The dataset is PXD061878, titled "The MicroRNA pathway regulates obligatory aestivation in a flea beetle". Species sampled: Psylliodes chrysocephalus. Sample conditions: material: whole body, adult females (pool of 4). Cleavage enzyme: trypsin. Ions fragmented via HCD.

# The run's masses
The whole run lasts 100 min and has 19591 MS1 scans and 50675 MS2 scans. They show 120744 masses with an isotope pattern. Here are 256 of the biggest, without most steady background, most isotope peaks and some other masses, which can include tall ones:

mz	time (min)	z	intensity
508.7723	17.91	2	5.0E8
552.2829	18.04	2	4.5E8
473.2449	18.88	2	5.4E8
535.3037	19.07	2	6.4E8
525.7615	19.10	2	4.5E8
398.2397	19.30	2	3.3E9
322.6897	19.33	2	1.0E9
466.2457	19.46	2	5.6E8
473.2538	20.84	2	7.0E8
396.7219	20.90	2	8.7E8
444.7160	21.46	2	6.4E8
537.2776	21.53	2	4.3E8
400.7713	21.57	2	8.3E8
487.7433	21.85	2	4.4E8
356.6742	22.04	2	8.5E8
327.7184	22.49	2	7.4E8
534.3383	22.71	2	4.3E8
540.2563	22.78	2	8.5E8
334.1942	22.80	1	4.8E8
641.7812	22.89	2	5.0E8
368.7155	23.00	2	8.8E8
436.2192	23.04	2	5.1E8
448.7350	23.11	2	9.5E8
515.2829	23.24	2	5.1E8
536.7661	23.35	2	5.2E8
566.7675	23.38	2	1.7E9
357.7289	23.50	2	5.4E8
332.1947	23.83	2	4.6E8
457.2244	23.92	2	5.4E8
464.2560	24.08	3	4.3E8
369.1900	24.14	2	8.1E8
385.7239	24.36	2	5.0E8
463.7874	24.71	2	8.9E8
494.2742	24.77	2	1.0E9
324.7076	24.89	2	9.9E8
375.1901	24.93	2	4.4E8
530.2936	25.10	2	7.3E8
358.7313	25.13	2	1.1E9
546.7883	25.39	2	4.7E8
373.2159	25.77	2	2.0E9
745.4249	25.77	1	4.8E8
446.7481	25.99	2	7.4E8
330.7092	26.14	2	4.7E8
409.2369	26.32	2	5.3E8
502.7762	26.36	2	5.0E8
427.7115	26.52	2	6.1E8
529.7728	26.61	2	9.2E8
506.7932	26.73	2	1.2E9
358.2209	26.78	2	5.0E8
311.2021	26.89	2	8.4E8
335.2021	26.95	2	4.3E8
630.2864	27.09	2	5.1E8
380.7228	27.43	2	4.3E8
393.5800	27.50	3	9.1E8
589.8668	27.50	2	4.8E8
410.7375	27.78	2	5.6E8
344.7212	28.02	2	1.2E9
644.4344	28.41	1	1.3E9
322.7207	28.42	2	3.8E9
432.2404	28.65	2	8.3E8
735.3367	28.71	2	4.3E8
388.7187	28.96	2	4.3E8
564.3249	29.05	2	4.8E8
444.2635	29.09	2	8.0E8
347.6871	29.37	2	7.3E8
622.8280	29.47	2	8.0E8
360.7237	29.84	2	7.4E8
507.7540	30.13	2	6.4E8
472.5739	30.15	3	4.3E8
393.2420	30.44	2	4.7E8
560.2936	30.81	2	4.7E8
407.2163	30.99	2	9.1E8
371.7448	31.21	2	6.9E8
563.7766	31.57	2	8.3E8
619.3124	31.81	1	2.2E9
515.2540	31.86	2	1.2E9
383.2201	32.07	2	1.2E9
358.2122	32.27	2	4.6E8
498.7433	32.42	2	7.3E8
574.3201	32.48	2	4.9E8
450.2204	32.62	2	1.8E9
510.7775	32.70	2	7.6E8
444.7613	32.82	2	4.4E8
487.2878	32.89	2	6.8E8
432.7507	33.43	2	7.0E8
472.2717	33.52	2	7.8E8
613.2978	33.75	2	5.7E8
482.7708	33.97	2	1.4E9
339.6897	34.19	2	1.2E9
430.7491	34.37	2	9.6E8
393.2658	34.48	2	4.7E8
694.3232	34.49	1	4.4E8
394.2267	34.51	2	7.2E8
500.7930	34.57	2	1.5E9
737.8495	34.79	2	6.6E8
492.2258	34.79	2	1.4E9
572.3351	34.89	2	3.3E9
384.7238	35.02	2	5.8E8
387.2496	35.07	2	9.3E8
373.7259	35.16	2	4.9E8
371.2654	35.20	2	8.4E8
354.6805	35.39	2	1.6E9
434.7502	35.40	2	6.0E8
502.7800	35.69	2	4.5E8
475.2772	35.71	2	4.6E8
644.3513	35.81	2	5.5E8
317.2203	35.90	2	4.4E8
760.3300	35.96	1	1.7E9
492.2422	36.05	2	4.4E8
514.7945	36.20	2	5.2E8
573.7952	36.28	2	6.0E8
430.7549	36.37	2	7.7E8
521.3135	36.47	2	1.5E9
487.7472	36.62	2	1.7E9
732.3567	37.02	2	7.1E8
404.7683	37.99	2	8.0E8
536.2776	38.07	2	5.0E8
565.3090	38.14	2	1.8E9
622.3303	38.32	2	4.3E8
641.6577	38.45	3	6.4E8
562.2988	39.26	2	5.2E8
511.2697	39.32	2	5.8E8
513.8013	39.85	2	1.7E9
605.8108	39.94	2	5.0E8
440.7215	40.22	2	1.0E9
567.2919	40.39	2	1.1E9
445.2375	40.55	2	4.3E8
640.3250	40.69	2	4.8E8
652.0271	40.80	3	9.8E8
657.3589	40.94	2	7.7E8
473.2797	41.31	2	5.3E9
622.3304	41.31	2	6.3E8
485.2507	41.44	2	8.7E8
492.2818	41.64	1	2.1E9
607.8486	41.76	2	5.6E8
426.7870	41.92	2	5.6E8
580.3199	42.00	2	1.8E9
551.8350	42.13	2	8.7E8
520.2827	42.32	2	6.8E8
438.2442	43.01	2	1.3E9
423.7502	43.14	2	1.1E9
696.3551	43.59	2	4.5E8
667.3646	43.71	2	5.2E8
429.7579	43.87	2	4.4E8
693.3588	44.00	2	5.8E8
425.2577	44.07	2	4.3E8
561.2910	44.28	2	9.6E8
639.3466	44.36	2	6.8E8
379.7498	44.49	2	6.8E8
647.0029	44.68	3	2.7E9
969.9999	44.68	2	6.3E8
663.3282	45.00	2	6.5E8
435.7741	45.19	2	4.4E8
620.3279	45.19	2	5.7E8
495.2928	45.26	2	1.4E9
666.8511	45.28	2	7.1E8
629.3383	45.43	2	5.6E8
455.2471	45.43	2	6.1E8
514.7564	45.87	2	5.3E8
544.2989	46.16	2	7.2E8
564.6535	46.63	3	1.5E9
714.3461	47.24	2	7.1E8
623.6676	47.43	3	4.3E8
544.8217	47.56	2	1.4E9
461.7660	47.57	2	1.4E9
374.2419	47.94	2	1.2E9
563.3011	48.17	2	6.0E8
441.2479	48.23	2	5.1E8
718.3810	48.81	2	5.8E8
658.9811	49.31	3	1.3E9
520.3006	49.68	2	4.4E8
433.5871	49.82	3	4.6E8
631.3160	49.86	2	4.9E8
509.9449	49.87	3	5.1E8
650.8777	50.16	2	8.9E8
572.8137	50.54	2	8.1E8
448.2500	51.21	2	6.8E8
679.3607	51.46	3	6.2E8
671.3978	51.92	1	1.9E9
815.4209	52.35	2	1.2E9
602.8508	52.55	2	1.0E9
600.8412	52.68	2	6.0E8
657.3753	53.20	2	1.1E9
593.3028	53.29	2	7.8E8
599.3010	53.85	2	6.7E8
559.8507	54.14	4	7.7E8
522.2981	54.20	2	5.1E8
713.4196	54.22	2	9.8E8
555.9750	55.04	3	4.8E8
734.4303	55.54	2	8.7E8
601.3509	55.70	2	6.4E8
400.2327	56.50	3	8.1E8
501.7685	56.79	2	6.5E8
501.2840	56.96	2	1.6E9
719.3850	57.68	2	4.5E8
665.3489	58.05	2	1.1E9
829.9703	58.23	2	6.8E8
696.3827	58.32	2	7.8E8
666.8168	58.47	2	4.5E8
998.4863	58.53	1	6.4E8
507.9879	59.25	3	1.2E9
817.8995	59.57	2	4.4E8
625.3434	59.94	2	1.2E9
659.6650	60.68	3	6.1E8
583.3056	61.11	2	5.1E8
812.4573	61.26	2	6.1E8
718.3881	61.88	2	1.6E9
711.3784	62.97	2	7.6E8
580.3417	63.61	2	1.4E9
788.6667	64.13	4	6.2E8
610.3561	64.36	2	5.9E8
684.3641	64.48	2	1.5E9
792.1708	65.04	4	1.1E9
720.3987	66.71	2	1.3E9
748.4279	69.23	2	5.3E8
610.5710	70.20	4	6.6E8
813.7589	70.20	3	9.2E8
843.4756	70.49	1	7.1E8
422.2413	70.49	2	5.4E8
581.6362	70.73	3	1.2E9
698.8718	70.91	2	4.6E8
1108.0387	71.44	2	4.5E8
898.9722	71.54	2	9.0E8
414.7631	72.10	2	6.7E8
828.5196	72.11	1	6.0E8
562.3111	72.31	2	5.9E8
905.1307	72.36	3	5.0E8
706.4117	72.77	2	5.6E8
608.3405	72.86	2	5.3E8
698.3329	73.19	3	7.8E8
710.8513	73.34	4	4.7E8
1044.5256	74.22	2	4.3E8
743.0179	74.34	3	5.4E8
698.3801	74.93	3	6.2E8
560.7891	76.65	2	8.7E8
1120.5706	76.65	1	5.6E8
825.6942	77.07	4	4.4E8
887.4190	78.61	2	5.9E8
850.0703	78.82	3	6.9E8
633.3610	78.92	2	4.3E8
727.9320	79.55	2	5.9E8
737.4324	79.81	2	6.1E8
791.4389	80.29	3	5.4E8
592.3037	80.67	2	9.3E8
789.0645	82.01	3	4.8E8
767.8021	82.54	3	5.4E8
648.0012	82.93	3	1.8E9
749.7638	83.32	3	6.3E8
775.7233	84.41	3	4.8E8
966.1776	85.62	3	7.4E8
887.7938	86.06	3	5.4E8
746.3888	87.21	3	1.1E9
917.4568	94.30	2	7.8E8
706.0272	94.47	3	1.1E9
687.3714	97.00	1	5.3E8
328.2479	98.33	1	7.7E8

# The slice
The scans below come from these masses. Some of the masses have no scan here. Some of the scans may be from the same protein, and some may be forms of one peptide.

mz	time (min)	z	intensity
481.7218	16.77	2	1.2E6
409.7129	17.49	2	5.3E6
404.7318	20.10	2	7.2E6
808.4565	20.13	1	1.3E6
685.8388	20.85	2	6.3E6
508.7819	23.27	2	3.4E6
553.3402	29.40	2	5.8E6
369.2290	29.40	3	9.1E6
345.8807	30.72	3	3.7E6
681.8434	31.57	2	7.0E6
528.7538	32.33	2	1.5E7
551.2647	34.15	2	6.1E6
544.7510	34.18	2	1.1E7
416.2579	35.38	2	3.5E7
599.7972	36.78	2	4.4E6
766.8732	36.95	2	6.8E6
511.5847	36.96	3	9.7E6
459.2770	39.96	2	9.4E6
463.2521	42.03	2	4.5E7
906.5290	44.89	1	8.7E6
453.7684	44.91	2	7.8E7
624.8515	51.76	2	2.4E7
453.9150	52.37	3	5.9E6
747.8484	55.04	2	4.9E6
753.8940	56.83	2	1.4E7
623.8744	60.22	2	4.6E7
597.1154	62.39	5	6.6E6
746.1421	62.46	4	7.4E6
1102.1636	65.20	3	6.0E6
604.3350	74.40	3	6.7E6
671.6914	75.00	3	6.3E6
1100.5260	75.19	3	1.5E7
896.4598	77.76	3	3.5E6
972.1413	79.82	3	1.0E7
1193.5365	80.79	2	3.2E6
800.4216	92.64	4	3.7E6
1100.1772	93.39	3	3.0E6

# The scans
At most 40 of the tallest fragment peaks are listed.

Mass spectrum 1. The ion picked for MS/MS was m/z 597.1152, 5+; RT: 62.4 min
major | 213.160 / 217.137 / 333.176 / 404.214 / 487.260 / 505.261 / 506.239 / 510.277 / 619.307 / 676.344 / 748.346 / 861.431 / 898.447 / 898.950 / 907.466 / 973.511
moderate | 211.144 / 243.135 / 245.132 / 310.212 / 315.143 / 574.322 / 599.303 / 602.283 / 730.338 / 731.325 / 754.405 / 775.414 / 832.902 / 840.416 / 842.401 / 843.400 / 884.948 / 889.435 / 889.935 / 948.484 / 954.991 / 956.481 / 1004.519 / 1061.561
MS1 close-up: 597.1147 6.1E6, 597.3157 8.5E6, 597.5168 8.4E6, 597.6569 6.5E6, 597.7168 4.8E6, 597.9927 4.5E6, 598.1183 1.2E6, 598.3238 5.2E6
Candidate peptides:
1) VIWQMLFHIPGHPGHGSLLLENTAGEK (0.90)
Fragment ions: 211.144 int. IP, 213.160 b2, 217.137 int. ML-CO, 243.135 int. LE, 245.132 int. ML, 315.143 int. WQ, 333.176 y3, 404.214 y4, 487.260 b12(3+), 505.261 y5, 602.283 y6-NH3, 619.307 y6, 676.344 y13-NH3(2+), 730.338 y7-H2O, 731.325 y7-NH3, 748.346 y7, 775.414 y22(3+), 861.431 y8, 898.950 y18-NH3(2+), 907.466 y18(2+), 954.991 y19-H2O(2+), 1004.519 b18(2+)

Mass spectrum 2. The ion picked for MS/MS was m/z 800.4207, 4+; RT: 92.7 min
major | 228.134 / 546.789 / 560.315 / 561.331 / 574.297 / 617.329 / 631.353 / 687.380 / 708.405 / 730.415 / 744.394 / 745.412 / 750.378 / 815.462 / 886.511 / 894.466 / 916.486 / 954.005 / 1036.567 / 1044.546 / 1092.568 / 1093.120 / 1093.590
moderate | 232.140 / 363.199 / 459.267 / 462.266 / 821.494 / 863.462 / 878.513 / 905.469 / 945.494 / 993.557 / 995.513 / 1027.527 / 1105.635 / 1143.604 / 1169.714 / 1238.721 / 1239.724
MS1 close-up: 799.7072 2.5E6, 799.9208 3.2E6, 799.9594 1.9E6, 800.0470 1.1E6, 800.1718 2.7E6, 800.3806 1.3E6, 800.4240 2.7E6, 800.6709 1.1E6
Candidate peptides: unknown
A peptide near this m/z would explain some peaks: NPLAGLAALGLGGLGPTAAGGLNPAALAALAGSQLR/4 at m/z 799.46, with 560.315 y5, 631.353 y6, 708.405 b8, 878.513 b10, 886.511 y9, 1105.635 b13, 1238.721 y13

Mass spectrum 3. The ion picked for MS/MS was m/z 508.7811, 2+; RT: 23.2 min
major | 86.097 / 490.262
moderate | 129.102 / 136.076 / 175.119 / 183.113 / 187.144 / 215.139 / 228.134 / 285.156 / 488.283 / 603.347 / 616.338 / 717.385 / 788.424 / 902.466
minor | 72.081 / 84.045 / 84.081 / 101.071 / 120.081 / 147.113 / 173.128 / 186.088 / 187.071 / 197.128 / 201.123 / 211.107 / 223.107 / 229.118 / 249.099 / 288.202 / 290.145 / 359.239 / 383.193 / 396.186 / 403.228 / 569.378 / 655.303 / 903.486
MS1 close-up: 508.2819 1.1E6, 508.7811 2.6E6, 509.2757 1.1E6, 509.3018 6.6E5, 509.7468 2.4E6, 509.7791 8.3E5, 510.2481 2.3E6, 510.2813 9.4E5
Candidate peptides:
1) NIWILSDR (0.85)
Fragment ions: 86.097 imm. L/I, 173.128 int. LS-CO, 175.119 y1, 183.113 int. LS-H2O, 201.123 int. LS, 211.107 b2-NH3, 228.134 b2, 290.145 y2, 490.262 y4, 603.347 y5
Looks chimeric with: EGLTQEALR/2 at m/z 508.77, with 187.071 b2, 288.202 y2, 359.239 y3, 488.283 y4, 616.338 y5, 717.385 y6

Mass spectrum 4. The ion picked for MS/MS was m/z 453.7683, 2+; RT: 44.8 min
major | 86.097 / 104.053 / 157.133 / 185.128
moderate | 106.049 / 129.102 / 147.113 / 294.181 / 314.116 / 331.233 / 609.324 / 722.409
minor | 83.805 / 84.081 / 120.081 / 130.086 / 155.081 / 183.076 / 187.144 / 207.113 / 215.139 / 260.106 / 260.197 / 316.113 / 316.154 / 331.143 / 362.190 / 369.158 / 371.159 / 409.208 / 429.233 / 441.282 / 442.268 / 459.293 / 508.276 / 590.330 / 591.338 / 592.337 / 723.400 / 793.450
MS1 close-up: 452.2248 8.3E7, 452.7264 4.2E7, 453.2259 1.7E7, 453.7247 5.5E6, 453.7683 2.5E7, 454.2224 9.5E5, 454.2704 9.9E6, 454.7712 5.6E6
Candidate peptides:
1) LAITVDFK (0.99)
Fragment ions: 84.081 imm. K-NH3, 86.097 imm. L/I, 120.081 imm. F, 129.102 y1-H2O, 130.086 y1-NH3, 147.113 y1, 157.133 a2, 185.128 b2, 187.144 int. IT-CO, 215.139 int. IT, 294.181 y2, 409.208 y3, 429.233 int. ITVD, 508.276 y4, 609.324 y5, 722.409 y6, 793.450 y7

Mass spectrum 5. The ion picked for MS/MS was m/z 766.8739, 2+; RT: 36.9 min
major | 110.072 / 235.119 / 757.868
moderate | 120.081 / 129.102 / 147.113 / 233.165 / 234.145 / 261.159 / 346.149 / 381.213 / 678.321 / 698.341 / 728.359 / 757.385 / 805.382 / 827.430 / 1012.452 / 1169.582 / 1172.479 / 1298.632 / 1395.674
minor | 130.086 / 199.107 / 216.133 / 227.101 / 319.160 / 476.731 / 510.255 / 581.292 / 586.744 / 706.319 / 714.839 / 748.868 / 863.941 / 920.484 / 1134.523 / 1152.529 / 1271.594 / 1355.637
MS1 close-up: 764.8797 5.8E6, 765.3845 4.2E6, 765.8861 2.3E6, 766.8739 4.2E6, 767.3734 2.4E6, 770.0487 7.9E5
Candidate peptides:
1) HPEENVVFAEFSK (0.99)
Fragment ions: 110.072 imm. H, 120.081 imm. F, 129.102 y1-H2O, 130.086 y1-NH3, 147.113 y1, 199.107 int. PE-CO, 216.133 y2-H2O, 227.101 int. PE, 234.145 y2, 235.119 b2, 346.149 b3-H2O, 381.213 y3, 476.731 b8(2+), 510.255 y4, 581.292 y5, 678.321 a6, 698.341 y12(2+), 706.319 b6, 728.359 y6, 757.868 precursor-H2O(2+), 805.382 b7, 827.430 y7, 1134.523 b10-H2O, 1152.529 b10, 1169.582 y10, 1298.632 y11, 1395.674 y12

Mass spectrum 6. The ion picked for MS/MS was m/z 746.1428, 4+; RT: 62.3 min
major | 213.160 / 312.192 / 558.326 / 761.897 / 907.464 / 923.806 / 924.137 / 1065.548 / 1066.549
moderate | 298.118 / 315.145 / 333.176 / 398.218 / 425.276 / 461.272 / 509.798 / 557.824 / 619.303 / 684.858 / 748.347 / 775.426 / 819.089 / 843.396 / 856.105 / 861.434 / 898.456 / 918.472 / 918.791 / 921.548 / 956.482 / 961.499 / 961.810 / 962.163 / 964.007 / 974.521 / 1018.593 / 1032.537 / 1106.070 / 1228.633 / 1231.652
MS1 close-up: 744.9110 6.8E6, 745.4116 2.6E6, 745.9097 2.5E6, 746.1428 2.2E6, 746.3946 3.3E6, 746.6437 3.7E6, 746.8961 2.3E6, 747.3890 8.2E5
The same neutral mass as scan 1, in a different charge state and at about the same time. Shared peaks include scan 1's b2, y3, y6, y7, y8 and y18(2+).
Candidate peptides:
1) VIWQMLFHIPGHPGHGSLLLENTAGEK (0.99)
Fragment ions: 213.160 b2, 315.145 int. WQ, 333.176 y3, 398.218 int. LFH, 619.303 y6, 684.858 y13(2+), 748.347 y7, 761.897 y15(2+), 819.089 y23(3+), 861.434 y8, 898.456 y18-H2O(2+), 907.464 y18(2+), 923.806 y25(3+), 924.137 y25(3+)+i, 961.499 y26(3+), 964.007 y19(2+), 974.521 y9, 1032.537 y20(2+), 1106.070 y21(2+), 1231.652 y12

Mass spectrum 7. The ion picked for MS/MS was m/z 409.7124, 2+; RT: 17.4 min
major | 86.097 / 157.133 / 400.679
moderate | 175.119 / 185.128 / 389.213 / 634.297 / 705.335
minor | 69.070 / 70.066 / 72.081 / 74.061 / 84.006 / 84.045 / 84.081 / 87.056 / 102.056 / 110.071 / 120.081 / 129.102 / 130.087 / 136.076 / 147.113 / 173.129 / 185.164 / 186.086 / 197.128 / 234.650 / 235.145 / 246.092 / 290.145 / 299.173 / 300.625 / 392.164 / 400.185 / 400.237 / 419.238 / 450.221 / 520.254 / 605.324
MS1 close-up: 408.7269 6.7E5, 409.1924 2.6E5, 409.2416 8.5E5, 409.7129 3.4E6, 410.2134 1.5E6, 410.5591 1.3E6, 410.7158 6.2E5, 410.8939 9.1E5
Candidate peptides:
1) IANMVDR (0.99)
Fragment ions: 72.081 imm. V, 86.097 imm. L/I, 87.056 imm. N, 157.133 a2, 175.119 y1, 185.128 b2, 186.086 int. AN, 246.092 int. NM, 290.145 y2, 299.173 b3, 389.213 y3, 520.254 y4, 634.297 y5, 705.335 y6

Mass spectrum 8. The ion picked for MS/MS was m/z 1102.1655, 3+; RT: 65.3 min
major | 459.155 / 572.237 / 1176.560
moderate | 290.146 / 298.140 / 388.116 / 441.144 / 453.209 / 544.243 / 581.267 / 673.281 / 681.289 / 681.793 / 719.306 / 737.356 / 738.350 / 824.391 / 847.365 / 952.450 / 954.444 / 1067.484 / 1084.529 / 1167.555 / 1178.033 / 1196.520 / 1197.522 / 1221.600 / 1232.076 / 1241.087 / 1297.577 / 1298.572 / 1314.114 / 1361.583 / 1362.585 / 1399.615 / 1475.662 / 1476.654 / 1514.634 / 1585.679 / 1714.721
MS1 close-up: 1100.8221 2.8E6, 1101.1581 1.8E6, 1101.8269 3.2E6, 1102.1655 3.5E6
Candidate peptides: unassigned

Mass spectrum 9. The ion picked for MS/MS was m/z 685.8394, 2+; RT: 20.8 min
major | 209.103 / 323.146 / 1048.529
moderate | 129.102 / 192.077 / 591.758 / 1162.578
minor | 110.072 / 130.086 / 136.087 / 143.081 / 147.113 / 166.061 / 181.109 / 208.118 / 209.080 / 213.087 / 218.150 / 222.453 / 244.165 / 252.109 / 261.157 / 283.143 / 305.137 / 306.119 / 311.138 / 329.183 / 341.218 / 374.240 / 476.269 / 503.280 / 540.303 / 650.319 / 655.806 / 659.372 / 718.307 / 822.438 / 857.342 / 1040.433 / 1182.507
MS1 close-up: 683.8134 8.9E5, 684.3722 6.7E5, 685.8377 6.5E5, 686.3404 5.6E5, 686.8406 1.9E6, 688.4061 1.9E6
Candidate peptides:
1) AHNPEYGVGDIAK (0.99)
Fragment ions: 110.072 imm. H, 129.102 y1-H2O, 130.086 y1-NH3, 147.113 y1, 181.109 a2, 209.103 b2, 218.150 y2, 252.109 int. HN, 305.137 b3-H2O, 306.119 b3-NH3, 323.146 b3, 503.280 y5, 650.319 y12(2+), 659.372 y7, 822.438 y8, 1040.433 b10, 1048.529 y10, 1162.578 y11

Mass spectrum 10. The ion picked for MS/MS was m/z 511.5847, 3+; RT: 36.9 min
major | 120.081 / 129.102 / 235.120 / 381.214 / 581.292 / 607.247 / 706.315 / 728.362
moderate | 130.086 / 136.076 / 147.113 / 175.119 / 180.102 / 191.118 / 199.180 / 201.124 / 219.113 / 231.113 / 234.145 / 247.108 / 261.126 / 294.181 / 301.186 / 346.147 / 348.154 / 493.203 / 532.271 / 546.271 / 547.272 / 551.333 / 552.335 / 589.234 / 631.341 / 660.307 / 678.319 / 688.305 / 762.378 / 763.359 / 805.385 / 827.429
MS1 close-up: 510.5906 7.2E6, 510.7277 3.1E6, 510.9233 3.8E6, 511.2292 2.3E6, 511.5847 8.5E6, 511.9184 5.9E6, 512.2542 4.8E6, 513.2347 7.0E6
The same neutral mass as scan 5, in a different charge state and at about the same time. Shared peaks include that scan's b6, b7, y1, y2, y3, y5, y6 and y7.
Candidate peptides:
1) HPEENVVFAEFSK (0.99)
Fragment ions: 120.081 imm. F, 129.102 y1-H2O, 130.086 y1-NH3, 147.113 y1, 191.118 int. FA-CO, 219.113 int. FA, 234.145 y2, 235.120 b2, 247.108 b4(2+), 346.147 b3-H2O, 348.154 int. FAE, 381.214 y3, 493.203 b4, 581.292 y5, 589.234 b5-H2O, 607.247 b5, 678.319 a6, 688.305 b6-H2O, 706.315 b6, 728.362 y6, 805.385 b7, 827.429 y7

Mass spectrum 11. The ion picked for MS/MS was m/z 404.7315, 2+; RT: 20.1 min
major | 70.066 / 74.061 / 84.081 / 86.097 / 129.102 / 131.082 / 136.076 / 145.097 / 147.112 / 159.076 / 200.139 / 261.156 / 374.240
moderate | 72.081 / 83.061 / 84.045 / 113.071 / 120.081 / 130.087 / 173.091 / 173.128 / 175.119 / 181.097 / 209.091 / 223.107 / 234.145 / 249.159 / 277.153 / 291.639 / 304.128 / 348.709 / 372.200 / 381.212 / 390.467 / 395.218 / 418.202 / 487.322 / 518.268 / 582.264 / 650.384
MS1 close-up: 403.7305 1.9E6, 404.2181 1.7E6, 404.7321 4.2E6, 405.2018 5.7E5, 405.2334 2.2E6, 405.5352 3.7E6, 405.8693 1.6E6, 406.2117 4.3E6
Candidate peptides:
1) ASYILNK (0.99)
Fragment ions: 84.081 imm. K-NH3, 86.097 imm. L/I, 129.102 y1-H2O, 130.087 y1-NH3, 131.082 a2, 136.076 imm. Y, 147.112 y1, 159.076 b2, 249.159 int. YI-CO, 261.156 y2, 277.153 int. YI, 304.128 b3-H2O, 374.240 y3, 487.322 y4, 650.384 y5

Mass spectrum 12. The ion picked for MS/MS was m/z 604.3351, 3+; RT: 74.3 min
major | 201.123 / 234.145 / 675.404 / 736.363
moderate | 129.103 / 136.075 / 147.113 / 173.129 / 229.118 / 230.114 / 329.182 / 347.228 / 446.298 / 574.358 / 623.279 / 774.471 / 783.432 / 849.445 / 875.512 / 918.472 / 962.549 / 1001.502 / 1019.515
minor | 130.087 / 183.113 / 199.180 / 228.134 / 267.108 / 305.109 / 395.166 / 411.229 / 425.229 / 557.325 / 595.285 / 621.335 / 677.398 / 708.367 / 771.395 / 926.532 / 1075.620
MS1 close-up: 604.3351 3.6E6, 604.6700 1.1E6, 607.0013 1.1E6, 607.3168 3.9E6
Candidate peptides:
1) DLQEHILSTVTQVLSK (0.99)
Fragment ions: 129.103 y1-H2O, 130.087 y1-NH3, 147.113 y1, 201.123 a2, 228.134 int. QV, 229.118 b2, 230.114 int. TQ, 234.145 y2, 267.108 int. EH, 329.182 a3, 347.228 y3, 395.166 int. QEH, 425.229 b7(2+), 446.298 y4, 557.325 y5-NH3, 574.358 y5, 595.285 a5, 623.279 b5, 675.404 y6, 708.367 a6, 736.363 b6, 774.471 y7, 783.432 y14-NH3(2+), 849.445 b7, 875.512 y8, 918.472 b8-H2O, 962.549 y9, 1019.515 b9-H2O

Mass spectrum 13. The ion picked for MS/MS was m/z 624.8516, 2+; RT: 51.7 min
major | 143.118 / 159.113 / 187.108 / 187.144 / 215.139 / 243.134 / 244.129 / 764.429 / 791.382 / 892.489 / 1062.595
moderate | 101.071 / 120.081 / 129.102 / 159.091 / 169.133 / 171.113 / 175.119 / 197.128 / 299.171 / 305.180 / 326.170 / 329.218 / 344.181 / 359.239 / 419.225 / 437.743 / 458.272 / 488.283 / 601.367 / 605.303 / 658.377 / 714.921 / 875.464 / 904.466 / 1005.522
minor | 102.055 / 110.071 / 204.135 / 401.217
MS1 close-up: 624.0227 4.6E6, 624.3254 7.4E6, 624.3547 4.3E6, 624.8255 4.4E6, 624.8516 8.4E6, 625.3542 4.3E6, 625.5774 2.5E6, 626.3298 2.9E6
Candidate peptides:
1) SVGIQYLEAIR (0.99)
Fragment ions: 101.071 imm. Q, 102.055 imm. E, 143.118 int. GI-CO, 159.113 a2, 171.113 int. GI, 175.119 y1, 187.108 b2, 244.129 b3, 299.171 int. GIQ, 359.239 y3, 437.743 y7-H2O(2+), 488.283 y4, 601.367 y5, 764.429 y6, 875.464 y7-NH3, 892.489 y7, 1062.595 y9
Looks chimeric with: LETIWWNTGK/2 at m/z 624.33, with 204.135 y2, 243.134 b2, 305.180 y3, 344.181 b3, 419.225 y4, 605.303 y5, 791.382 y6, 904.466 y7

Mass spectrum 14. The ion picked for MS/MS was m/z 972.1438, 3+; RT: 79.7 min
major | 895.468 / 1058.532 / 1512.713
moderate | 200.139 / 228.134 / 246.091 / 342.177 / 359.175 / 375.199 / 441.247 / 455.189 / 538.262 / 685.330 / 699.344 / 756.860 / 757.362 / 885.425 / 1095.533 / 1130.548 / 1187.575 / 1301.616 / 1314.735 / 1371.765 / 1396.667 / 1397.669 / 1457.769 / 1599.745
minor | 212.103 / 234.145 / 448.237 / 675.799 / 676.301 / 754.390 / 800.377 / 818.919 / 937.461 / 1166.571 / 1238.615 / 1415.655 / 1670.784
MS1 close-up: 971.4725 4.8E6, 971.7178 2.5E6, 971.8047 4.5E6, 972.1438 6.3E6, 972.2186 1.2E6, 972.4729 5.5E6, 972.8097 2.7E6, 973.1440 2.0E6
Candidate peptides:
1) NLNVGFALDEGIASPNNEYPIFYAER picked at isotope +1 (0.99)
Fragment ions: 200.139 a2, 212.103 int. PN, 228.134 b2, 342.177 b3, 375.199 y3, 441.247 b4, 448.237 y7(2+), 455.189 int. PNNE, 538.262 y4, 685.330 y5, 699.344 b7-NH3, 756.860 y12(2+), 757.362 y12(2+)+i, 800.377 y13(2+), 895.468 y7, 1058.532 y8, 1130.548 b11, 1187.575 y9, 1301.616 y10, 1415.655 y11, 1512.713 y12, 1599.745 y13, 1670.784 y14

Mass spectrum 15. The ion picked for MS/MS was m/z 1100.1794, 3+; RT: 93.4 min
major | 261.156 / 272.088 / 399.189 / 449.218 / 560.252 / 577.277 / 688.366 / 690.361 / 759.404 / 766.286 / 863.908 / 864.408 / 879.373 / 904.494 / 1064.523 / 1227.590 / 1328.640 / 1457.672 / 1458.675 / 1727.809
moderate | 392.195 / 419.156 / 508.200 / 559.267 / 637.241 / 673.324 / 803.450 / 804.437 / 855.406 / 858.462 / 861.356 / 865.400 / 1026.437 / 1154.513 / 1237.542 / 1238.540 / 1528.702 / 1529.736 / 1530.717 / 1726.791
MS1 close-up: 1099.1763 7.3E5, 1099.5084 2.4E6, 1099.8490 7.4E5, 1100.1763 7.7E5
Candidate peptides:
1) DSSFAEELFQTISNPTAETYC[Carbamidomethyl]TIIQGMNK picked at isotope +3 (0.95)
Fragment ions: 261.156 y2, 272.088 b3-H2O, 392.195 y3, 399.189 int. PTAE, 419.156 b4-H2O, 449.218 y4, 508.200 b5, 560.252 y5-NH3, 577.277 y5, 637.241 b6, 673.324 y6-NH3, 690.361 y6, 766.286 b7, 803.450 y7, 855.406 y15-NH3(2+), 861.356 b8-H2O, 863.908 y15(2+), 864.408 y15(2+)+i, 879.373 b8, 904.494 y8, 1026.437 b9, 1064.523 y9, 1154.513 b10, 1227.590 y10, 1237.542 b11-H2O, 1238.540 b11-NH3, 1328.640 y11, 1457.672 y12, 1458.675 y12+i, 1528.702 y13, 1726.791 y15

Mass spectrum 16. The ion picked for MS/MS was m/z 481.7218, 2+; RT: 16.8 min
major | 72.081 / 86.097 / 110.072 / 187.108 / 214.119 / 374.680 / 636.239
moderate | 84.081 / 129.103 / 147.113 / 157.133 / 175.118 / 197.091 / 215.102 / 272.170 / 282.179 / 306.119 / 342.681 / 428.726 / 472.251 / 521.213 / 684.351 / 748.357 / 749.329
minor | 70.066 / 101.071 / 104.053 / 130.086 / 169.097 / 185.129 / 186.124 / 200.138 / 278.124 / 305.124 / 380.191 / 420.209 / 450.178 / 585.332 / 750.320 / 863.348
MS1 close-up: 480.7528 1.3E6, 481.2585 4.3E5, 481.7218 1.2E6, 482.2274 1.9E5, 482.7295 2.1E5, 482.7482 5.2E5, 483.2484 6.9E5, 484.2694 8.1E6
Candidate peptides:
1) VNIDAC[Carbamidomethyl]DR (0.90)
Fragment ions: 72.081 imm. V, 86.097 imm. L/I, 175.118 y1, 186.124 a2, 197.091 b2-NH3, 214.119 b2, 450.178 y3, 521.213 y4, 636.239 y5, 749.329 y6

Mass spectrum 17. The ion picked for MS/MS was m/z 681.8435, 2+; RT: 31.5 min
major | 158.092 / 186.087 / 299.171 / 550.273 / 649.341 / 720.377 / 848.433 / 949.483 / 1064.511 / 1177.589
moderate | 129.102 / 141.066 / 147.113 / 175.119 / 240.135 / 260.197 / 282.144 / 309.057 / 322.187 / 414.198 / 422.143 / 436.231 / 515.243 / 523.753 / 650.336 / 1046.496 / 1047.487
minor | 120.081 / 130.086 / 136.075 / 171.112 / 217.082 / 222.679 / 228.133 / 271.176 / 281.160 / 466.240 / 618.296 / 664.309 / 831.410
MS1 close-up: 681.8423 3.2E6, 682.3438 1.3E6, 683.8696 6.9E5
Candidate peptides:
1) NALDTQAVNNFR (0.99)
Fragment ions: 120.081 imm. F, 158.092 a2, 171.112 int. AV, 175.119 y1, 186.087 b2, 217.082 int. DT, 271.176 a3, 281.160 b3-H2O, 282.144 b3-NH3, 299.171 b3, 322.187 y2, 414.198 b4, 436.231 y3, 466.240 y8-H2O(2+), 515.243 b5, 523.753 y9-H2O(2+), 550.273 y4, 649.341 y5, 720.377 y6, 831.410 y7-NH3, 848.433 y7, 949.483 y8, 1046.496 y9-H2O, 1047.487 y9-NH3, 1064.511 y9, 1177.589 y10

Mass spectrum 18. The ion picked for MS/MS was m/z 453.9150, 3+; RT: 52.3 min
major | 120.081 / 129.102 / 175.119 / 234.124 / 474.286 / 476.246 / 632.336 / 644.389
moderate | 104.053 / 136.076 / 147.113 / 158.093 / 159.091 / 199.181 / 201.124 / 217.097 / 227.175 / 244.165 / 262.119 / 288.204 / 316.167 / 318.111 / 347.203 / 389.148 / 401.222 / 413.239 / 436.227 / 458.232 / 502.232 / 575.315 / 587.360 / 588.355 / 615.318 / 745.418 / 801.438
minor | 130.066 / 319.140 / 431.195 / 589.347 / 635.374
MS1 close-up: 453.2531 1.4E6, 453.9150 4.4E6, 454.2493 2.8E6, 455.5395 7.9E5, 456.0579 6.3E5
Candidate peptides:
1) LLADMAIGVETAR (0.99)
Fragment ions: 104.053 imm. M, 158.093 y1-NH3, 175.119 y1, 199.181 a2, 227.175 b2, 316.167 int. MAI, 318.111 int. ADM, 347.203 y3, 389.148 int. ADMA, 413.239 b4, 431.195 int. LADM, 458.232 y4-H2O, 476.246 y4, 575.315 y5, 615.318 b6, 632.336 y6, 745.418 y7

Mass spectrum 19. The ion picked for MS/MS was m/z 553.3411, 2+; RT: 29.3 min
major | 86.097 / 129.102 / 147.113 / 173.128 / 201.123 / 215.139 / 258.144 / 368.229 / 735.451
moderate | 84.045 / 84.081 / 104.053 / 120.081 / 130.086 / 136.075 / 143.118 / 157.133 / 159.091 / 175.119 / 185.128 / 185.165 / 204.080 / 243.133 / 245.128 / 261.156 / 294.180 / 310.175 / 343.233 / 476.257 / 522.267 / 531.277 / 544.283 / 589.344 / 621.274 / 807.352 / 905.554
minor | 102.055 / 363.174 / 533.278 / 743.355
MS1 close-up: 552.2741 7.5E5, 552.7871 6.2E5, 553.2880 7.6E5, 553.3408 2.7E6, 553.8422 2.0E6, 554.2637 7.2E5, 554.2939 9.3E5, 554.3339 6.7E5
Candidate peptides:
1) SLGLPHQIIK (0.90)
Fragment ions: 84.045 imm. Q-NH3, 84.081 imm. K-NH3, 86.097 imm. L/I, 129.102 y1-H2O, 130.086 y1-NH3, 147.113 y1, 173.128 a2, 201.123 b2, 258.144 b3, 363.174 int. PHQ, 368.229 y6(2+), 589.344 int. PHQII, 735.451 y6, 905.554 y8

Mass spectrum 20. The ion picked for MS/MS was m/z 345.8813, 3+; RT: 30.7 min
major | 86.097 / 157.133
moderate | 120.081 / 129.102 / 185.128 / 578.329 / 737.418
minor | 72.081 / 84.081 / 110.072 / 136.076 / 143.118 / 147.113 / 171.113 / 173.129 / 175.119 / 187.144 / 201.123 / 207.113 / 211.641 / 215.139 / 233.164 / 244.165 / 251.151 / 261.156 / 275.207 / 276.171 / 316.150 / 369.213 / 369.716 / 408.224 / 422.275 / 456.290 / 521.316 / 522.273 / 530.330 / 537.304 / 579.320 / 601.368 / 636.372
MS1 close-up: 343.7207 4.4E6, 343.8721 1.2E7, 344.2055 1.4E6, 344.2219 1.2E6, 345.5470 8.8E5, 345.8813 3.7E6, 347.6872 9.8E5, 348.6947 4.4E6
Candidate peptides:
1) LAITVDFKK picked at isotope +1 (0.99)
Fragment ions: 72.081 imm. V, 84.081 imm. K-NH3, 86.097 imm. L/I, 120.081 imm. F, 129.102 y1-H2O, 147.113 y1, 157.133 a2, 173.129 int. TV-CO, 185.128 b2, 187.144 int. IT-CO, 201.123 int. TV, 211.641 y3(2+), 215.139 int. IT, 275.207 y2, 276.171 int. FK, 316.150 int. TVD, 369.213 y6(2+), 369.716 y6(2+)+i, 422.275 y3, 537.304 y4, 636.372 y5, 737.418 y6

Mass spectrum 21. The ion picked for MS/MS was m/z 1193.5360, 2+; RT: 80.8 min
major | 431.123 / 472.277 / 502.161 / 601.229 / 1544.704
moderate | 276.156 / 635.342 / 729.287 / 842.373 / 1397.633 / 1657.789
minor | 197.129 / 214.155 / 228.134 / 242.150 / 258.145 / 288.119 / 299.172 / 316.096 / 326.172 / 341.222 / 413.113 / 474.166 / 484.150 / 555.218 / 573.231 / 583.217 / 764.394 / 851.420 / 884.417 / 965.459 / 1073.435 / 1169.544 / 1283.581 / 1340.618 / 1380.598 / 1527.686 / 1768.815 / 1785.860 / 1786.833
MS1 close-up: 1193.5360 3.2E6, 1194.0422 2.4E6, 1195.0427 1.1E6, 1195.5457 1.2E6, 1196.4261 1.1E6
Candidate peptides:
1) C[Pyro-carbamidomethyl]ATDAVQIFGGNGFNSEYPVEK (0.70)
Fragment ions: 197.129 int. PV, 214.155 int. QI-CO, 228.134 int. VQ, 242.150 int. QI, 258.145 y2-H2O, 276.156 y2, 288.119 int. ATD, 299.172 int. AVQ, 316.096 b3, 326.172 int. PVE, 341.222 int. VQI, 413.113 b4-H2O, 431.123 b4, 472.277 y4, 474.166 a5, 484.150 b5-H2O, 502.161 b5, 573.231 a6, 583.217 b6-H2O, 601.229 b6, 635.342 y5, 729.287 b7, 842.373 b8, 851.420 y7, 884.417 y16-H2O(2+), 965.459 y8, 1169.544 y10, 1283.581 y11, 1340.618 y12, 1380.598 y13-NH3, 1397.633 y13, 1527.686 y14-NH3, 1544.704 y14, 1657.789 y15, 1768.815 y16-NH3, 1785.860 y16

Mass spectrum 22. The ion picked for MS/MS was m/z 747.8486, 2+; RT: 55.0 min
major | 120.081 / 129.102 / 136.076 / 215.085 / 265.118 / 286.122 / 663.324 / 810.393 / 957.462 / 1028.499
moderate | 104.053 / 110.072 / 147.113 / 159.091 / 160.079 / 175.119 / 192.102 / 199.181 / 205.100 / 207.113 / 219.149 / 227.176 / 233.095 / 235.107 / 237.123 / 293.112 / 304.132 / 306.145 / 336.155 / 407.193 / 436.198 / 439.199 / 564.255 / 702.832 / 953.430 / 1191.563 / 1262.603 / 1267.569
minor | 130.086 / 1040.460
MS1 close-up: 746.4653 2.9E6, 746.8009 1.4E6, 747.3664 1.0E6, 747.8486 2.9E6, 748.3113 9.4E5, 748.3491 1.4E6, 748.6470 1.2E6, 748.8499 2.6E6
Candidate peptides:
1) MTAYAFFVQTC[Carbamidomethyl]R (0.99)
Fragment ions: 104.053 imm. M, 120.081 imm. F, 136.076 imm. Y, 175.119 y1, 205.100 a2, 207.113 int. AY-CO, 215.085 b2-H2O, 233.095 b2, 235.107 int. AY, 286.122 b3-H2O, 304.132 b3, 306.145 int. AYA, 336.155 int. TAY, 407.193 int. TAYA, 436.198 y3, 564.255 y4, 663.324 y5, 810.393 y6, 957.462 y7, 1028.499 y8, 1191.563 y9, 1262.603 y10

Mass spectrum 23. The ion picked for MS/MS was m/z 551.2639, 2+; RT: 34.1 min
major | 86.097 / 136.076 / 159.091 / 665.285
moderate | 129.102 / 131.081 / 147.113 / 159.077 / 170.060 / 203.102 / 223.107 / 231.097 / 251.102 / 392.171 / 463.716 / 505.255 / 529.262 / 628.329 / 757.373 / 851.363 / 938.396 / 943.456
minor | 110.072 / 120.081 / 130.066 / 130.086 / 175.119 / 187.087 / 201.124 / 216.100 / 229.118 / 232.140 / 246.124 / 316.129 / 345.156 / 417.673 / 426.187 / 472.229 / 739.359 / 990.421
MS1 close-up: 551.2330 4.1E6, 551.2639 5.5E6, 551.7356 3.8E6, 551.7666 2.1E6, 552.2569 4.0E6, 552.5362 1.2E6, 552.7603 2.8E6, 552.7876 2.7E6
Candidate peptides:
1) SAWEVDN[Ammonia-loss]GIK (0.70)
Fragment ions: 86.097 imm. L/I, 129.102 y1-H2O, 130.086 y1-NH3, 131.081 a2, 147.113 y1, 159.077 b2, 159.091 imm. W, 201.124 int. EV-CO, 229.118 int. EV, 316.129 int. WE, 345.156 b3, 463.716 y8-NH3(2+), 472.229 y8(2+), 529.262 y5, 628.329 y6, 739.359 y7-H2O, 757.373 y7, 938.396 b9-NH3, 943.456 y8

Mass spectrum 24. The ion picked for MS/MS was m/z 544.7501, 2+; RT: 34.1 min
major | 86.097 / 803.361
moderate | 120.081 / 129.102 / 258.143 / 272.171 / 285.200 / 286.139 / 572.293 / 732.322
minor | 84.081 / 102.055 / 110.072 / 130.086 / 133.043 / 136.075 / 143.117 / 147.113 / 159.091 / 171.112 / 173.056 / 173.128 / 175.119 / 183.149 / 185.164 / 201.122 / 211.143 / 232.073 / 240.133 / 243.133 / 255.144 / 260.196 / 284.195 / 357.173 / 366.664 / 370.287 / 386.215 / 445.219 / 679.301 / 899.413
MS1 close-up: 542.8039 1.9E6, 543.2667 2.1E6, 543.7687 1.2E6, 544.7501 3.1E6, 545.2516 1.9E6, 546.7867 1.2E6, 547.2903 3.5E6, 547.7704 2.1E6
Candidate peptides:
1) DGIAC[Carbamidomethyl]WNPR (0.99)
Fragment ions: 86.097 imm. L/I, 133.043 imm. C(cam), 143.117 int. GI-CO, 159.091 imm. W, 171.112 int. GI, 173.056 b2, 175.119 y1, 232.073 int. AC[Carbamidomethyl], 255.144 y2-NH3, 258.143 a3, 272.171 y2, 286.139 b3, 357.173 b4, 366.664 y5(2+), 386.215 y3, 572.293 y4, 732.322 y5, 803.361 y6, 899.413 y7-NH3

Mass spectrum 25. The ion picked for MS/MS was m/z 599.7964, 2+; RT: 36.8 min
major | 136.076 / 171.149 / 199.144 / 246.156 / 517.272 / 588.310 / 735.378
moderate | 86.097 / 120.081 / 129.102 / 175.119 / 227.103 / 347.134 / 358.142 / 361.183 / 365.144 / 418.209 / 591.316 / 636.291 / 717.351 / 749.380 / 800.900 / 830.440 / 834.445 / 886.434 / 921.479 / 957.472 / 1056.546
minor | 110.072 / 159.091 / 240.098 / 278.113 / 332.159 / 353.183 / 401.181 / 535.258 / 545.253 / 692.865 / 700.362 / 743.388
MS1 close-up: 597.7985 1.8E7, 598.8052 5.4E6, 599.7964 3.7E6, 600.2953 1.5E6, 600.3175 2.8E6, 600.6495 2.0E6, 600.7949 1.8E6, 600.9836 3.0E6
Candidate peptides: unknown

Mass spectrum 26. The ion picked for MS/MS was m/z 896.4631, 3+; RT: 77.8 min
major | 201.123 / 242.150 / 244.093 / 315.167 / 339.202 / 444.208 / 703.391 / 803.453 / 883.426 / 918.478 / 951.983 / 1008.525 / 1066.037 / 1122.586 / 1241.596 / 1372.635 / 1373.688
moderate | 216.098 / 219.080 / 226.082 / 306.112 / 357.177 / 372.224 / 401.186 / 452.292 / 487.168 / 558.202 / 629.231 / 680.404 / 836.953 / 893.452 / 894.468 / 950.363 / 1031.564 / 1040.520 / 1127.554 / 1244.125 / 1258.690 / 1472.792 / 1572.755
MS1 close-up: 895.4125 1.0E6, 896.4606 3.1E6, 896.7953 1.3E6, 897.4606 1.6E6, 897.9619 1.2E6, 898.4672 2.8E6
Candidate peptides:
1) SINEIDIDDSIVDNLIDFQRPQK (0.90)
Fragment ions: 201.123 b2, 216.098 int. NE-CO, 226.082 int. NE-H2O, 244.093 int. NE, 315.167 b3, 357.177 int. INE, 372.224 y3, 444.208 b4, 803.453 y6, 836.953 y14(2+), 894.468 y15(2+), 918.478 y7, 951.983 y16(2+), 1008.525 y17(2+), 1031.564 y8, 1066.037 y18(2+), 1122.586 y19(2+), 1244.125 y21(2+), 1258.690 y10, 1472.792 y12

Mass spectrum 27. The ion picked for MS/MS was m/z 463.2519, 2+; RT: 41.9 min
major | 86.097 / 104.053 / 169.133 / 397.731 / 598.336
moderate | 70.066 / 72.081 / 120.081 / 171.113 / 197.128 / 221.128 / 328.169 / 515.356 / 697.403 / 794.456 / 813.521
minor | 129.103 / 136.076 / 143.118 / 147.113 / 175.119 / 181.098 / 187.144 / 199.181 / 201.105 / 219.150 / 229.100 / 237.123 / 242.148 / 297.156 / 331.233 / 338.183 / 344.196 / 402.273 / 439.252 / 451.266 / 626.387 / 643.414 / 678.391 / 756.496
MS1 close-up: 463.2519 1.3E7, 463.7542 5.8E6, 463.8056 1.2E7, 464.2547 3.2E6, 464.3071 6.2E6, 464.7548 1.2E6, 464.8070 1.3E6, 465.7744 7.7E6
Candidate peptides:
1) MPVFIYR (0.99)
Fragment ions: 70.066 imm. P, 72.081 imm. V, 86.097 imm. L/I, 104.053 imm. M, 120.081 imm. F, 136.076 imm. Y, 169.133 int. PV-CO, 175.119 y1, 197.128 int. PV, 201.105 a2, 229.100 b2, 328.169 b3, 338.183 y2, 344.196 int. PVF, 397.731 y6(2+), 451.266 y3, 598.336 y4, 697.403 y5, 794.456 y6
Looks chimeric with: IGLQIAAIK/2 at m/z 463.81, with 147.113 y1, 171.113 b2, 331.233 y3, 402.273 y4, 515.356 y5, 643.414 y6, 756.496 y7, 813.521 y8

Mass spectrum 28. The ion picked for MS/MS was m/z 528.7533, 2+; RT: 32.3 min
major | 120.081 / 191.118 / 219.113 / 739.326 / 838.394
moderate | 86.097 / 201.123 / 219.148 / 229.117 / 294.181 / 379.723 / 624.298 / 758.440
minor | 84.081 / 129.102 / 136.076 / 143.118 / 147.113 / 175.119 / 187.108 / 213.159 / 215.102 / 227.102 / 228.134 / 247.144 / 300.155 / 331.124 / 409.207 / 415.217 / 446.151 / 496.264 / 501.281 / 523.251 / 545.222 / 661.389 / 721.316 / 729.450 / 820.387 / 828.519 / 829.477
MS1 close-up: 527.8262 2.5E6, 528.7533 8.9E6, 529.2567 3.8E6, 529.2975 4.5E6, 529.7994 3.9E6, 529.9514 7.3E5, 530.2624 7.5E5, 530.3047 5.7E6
Candidate peptides:
1) AFVDTNDFK (0.99)
Fragment ions: 84.081 imm. K-NH3, 120.081 imm. F, 129.102 y1-H2O, 147.113 y1, 187.108 int. VD-CO, 191.118 a2, 215.102 int. VD, 219.113 b2, 219.148 int. FV-CO, 247.144 int. FV, 294.181 y2, 331.124 int. DTN, 409.207 y3, 446.151 int. DTND, 523.251 y4, 624.298 y5, 721.316 y6-H2O, 739.326 y6, 820.387 y7-H2O, 838.394 y7
Looks chimeric with: DLAPSAALTAK/2 at m/z 529.30, with 229.117 b2, 300.155 b3, 661.389 y7, 758.440 y8, 829.477 y9

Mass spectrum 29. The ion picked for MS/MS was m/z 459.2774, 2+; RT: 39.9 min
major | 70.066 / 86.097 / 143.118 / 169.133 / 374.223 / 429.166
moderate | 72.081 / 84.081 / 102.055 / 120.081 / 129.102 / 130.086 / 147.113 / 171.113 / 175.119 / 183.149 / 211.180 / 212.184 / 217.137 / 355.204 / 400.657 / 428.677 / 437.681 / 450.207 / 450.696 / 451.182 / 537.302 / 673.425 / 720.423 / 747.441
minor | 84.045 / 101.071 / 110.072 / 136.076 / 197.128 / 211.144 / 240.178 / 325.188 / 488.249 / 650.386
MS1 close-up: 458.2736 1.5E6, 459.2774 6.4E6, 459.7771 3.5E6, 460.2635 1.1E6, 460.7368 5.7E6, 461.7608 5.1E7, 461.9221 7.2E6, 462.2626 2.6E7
Candidate peptides:
1) GLPLNYLK (0.98)
Fragment ions: 70.066 imm. P, 84.081 imm. K-NH3, 86.097 imm. L/I, 129.102 y1-H2O, 130.086 y1-NH3, 136.076 imm. Y, 143.118 a2, 147.113 y1, 171.113 b2, 183.149 int. LP-CO, 211.144 int. LP, 325.188 int. PLN, 374.223 y6(2+), 488.249 int. PLNY, 537.302 y4, 650.386 y5, 747.441 y6

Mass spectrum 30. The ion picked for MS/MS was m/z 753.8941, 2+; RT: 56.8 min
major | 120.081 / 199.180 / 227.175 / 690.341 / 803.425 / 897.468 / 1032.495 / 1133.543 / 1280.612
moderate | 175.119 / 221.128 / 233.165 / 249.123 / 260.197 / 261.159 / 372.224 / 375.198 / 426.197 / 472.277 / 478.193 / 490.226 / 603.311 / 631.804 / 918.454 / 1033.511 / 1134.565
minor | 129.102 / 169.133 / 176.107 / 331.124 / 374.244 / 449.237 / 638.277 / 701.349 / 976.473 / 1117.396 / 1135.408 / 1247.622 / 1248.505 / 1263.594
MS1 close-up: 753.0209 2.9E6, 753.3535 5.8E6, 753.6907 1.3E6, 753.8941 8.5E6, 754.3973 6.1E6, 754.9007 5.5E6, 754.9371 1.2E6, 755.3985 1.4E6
Candidate peptides:
1) LIFTNDISIDAER (0.99)
Fragment ions: 120.081 imm. F, 175.119 y1, 199.180 a2, 221.128 int. FT-CO, 227.175 b2, 233.165 int. IF-CO, 249.123 int. FT, 261.159 int. IF, 331.124 int. TND, 374.244 b3, 375.198 y3, 478.193 int. FTND, 490.226 y4, 603.311 y5, 631.804 y11-H2O(2+), 690.341 y6, 803.425 y7, 918.454 y8, 1032.495 y9, 1133.543 y10, 1263.594 y11-NH3, 1280.612 y11

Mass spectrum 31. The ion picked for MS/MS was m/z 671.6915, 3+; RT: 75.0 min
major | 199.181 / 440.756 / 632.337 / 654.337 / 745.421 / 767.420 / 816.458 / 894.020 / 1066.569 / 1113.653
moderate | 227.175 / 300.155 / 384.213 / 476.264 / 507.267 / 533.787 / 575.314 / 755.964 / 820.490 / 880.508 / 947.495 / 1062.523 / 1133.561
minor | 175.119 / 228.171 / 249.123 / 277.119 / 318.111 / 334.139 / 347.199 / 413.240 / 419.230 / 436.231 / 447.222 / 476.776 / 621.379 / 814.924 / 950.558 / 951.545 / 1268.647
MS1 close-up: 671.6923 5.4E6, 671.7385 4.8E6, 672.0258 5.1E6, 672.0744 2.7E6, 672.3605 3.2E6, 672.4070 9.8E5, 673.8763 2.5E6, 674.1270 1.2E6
Compared with scan 18, the neutral mass is about 653.33 Da heavier. The peaks in common include scan 18's y1, y5, y6 and y7. Moved by the same mass: scan 18's b2 to 880.508 (b8 here), b4 to 1066.569 (b10 here), b6 to 1268.647 (b12 here).
Candidate peptides:
1) HQAVAFLLADMAIGVETAR (0.99)
Fragment ions: 175.119 y1, 199.181 int. LL-CO, 227.175 int. LL, 300.155 int. LAD, 318.111 int. ADM, 384.213 b7(2+), 413.240 int. LLAD, 436.231 b4, 440.756 b8(2+), 507.267 b5, 533.787 b10(2+), 575.314 y5, 632.337 y6, 654.337 b6, 745.421 y7, 767.420 b7, 816.458 y8, 880.508 b8, 947.495 y9, 951.545 b9, 1062.523 y10, 1066.569 b10, 1133.561 y11, 1268.647 b12

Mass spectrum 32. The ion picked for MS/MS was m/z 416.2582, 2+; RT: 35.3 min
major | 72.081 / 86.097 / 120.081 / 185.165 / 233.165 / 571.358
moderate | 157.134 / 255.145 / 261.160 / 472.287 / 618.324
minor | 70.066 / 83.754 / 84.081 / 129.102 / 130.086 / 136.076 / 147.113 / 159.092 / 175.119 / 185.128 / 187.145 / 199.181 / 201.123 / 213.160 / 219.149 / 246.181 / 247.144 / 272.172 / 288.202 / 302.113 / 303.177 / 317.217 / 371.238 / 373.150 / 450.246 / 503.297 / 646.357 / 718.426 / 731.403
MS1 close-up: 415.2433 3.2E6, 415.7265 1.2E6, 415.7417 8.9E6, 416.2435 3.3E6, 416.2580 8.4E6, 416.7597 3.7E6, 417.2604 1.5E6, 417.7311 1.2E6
Candidate peptides:
1) LFVTVPR (0.99)
Fragment ions: 70.066 imm. P, 72.081 imm. V, 86.097 imm. L/I, 120.081 imm. F, 175.119 y1, 201.123 int. VT, 219.149 int. FV-CO, 233.165 a2, 247.144 int. FV, 255.145 y2-NH3, 261.160 b2, 272.172 y2, 371.238 y3, 472.287 y4, 571.358 y5, 718.426 y6

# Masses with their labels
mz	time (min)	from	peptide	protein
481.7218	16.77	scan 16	VNIDAC[Carbamidomethyl]DR	Yellow-c (A0A9P0D719)
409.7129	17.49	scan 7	IANMVDR	N-acyl-aliphatic-L-amino acid amidohydrolase (A0A9P0DDZ4)
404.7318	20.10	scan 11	ASYILNK	N-acyl-aliphatic-L-amino acid amidohydrolase (A0A9P0DDZ4)
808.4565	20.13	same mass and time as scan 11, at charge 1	ASYILNK	N-acyl-aliphatic-L-amino acid amidohydrolase (A0A9P0DDZ4)
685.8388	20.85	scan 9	AHNPEYGVGDIAK	HMG box domain-containing protein (A0A9P0GC46)
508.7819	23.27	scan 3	NIWILSDR	Yellow-c (A0A9P0D719)
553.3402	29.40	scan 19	SLGLPHQIIK	N-acyl-aliphatic-L-amino acid amidohydrolase (A0A9P0DDZ4)
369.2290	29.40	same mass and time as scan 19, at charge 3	SLGLPHQIIK	N-acyl-aliphatic-L-amino acid amidohydrolase (A0A9P0DDZ4)
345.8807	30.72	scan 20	LAITVDFKK picked at isotope +1	N-acyl-aliphatic-L-amino acid amidohydrolase (A0A9P0DDZ4)
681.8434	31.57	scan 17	NALDTQAVNNFR	N-acyl-aliphatic-L-amino acid amidohydrolase (A0A9P0DDZ4)
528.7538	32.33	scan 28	AFVDTNDFK	N-acyl-aliphatic-L-amino acid amidohydrolase (A0A9P0DDZ4)
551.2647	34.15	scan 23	SAWEVDN[Ammonia-loss]GIK (uncertain)	Medium-chain specific acyl-CoA dehydrogenase, mitochondrial (A0A9P0G9H5), if the peptide is right
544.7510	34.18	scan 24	DGIAC[Carbamidomethyl]WNPR	Yellow-c (A0A9P0D719)
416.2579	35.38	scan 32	LFVTVPR	Yellow-c (A0A9P0D719)
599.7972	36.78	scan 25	unassigned	-
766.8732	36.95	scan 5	HPEENVVFAEFSK	HMG box domain-containing protein (A0A9P0GC46)
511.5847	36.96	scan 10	HPEENVVFAEFSK	HMG box domain-containing protein (A0A9P0GC46)
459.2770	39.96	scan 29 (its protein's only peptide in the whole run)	GLPLNYLK	Bifunctional lysine-specific demethylase and histidyl-hydroxylase (A0A9P0CLE0) (rests on one peptide)
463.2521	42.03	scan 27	MPVFIYR	Yellow-c (A0A9P0D719)
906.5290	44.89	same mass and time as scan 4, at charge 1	LAITVDFK	N-acyl-aliphatic-L-amino acid amidohydrolase (A0A9P0DDZ4)
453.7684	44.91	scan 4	LAITVDFK	N-acyl-aliphatic-L-amino acid amidohydrolase (A0A9P0DDZ4)
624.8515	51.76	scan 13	SVGIQYLEAIR	N-acyl-aliphatic-L-amino acid amidohydrolase (A0A9P0DDZ4)
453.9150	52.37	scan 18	LLADMAIGVETAR	Medium-chain specific acyl-CoA dehydrogenase, mitochondrial (A0A9P0G9H5)
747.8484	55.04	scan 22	MTAYAFFVQTC[Carbamidomethyl]R	HMG box domain-containing protein (A0A9P0GC46)
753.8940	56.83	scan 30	LIFTNDISIDAER	Yellow-c (A0A9P0D719)
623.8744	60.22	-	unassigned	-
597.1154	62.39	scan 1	VIWQMLFHIPGHPGHGSLLLENTAGEK	N-acyl-aliphatic-L-amino acid amidohydrolase (A0A9P0DDZ4)
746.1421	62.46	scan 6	VIWQMLFHIPGHPGHGSLLLENTAGEK	N-acyl-aliphatic-L-amino acid amidohydrolase (A0A9P0DDZ4)
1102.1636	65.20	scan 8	unassigned	-
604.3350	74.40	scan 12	DLQEHILSTVTQVLSK	Enhancer of mRNA-decapping protein 4 (A0A9P0CY00)
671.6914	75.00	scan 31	HQAVAFLLADMAIGVETAR	Medium-chain specific acyl-CoA dehydrogenase, mitochondrial (A0A9P0G9H5)
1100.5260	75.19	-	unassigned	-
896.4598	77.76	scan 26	SINEIDIDDSIVDNLIDFQRPQK	Enhancer of mRNA-decapping protein 4 (A0A9P0CY00)
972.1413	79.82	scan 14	NLNVGFALDEGIASPNNEYPIFYAER picked at isotope +1	N-acyl-aliphatic-L-amino acid amidohydrolase (A0A9P0DDZ4)
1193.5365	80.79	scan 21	C[Pyro-carbamidomethyl]ATDAVQIFGGNGFNSEYPVEK (uncertain)	Medium-chain specific acyl-CoA dehydrogenase, mitochondrial (A0A9P0G9H5), if the peptide is right
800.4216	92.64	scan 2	unassigned	-
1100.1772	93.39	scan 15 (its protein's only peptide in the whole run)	DSSFAEELFQTISNPTAETYC[Carbamidomethyl]TIIQGMNK picked at isotope +3	Small ribosomal subunit protein mS39 (A0A9P0GCA4) (rests on one peptide)

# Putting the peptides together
- Scans 1, 4, 6, 7, 11, 13, 14, 17, 19, 20 and 28: 10 peptides of N-acyl-aliphatic-L-amino acid amidohydrolase (PSYICH_LOCUS15695, A0A9P0DDZ4). These scans cover residues 10-21, 48-57, 120-130, 161-229, 281-289 and 402-408 of its 410 residues.
- Scans 3, 16, 24, 27, 30 and 32: 6 peptides of Yellow-c (PSYICH_LOCUS15065, A0A9P0D719). These scans cover residues 65-71, 123-130, 329-337 and 355-382 of its 409 residues.
- Scans 5, 9, 10 and 22: 3 peptides of HMG box domain-containing protein (PSYICH_LOCUS7776, A0A9P0GC46). These scans cover residues 228-239, 246-258 and 335-347 of its 418 residues.
- Scans 12 and 26: 2 peptides of Enhancer of mRNA-decapping protein 4 (PSYICH_LOCUS10924, A0A9P0CY00). These scans cover residues 526-548 and 706-721 of its 1074 residues.
- Scans 18 and 31: 2 peptides of Medium-chain specific acyl-CoA dehydrogenase, mitochondrial (PSYICH_LOCUS7886, A0A9P0G9H5). These scans cover residues 314-332 of its 421 residues. Scans 21 and 23 may belong here too.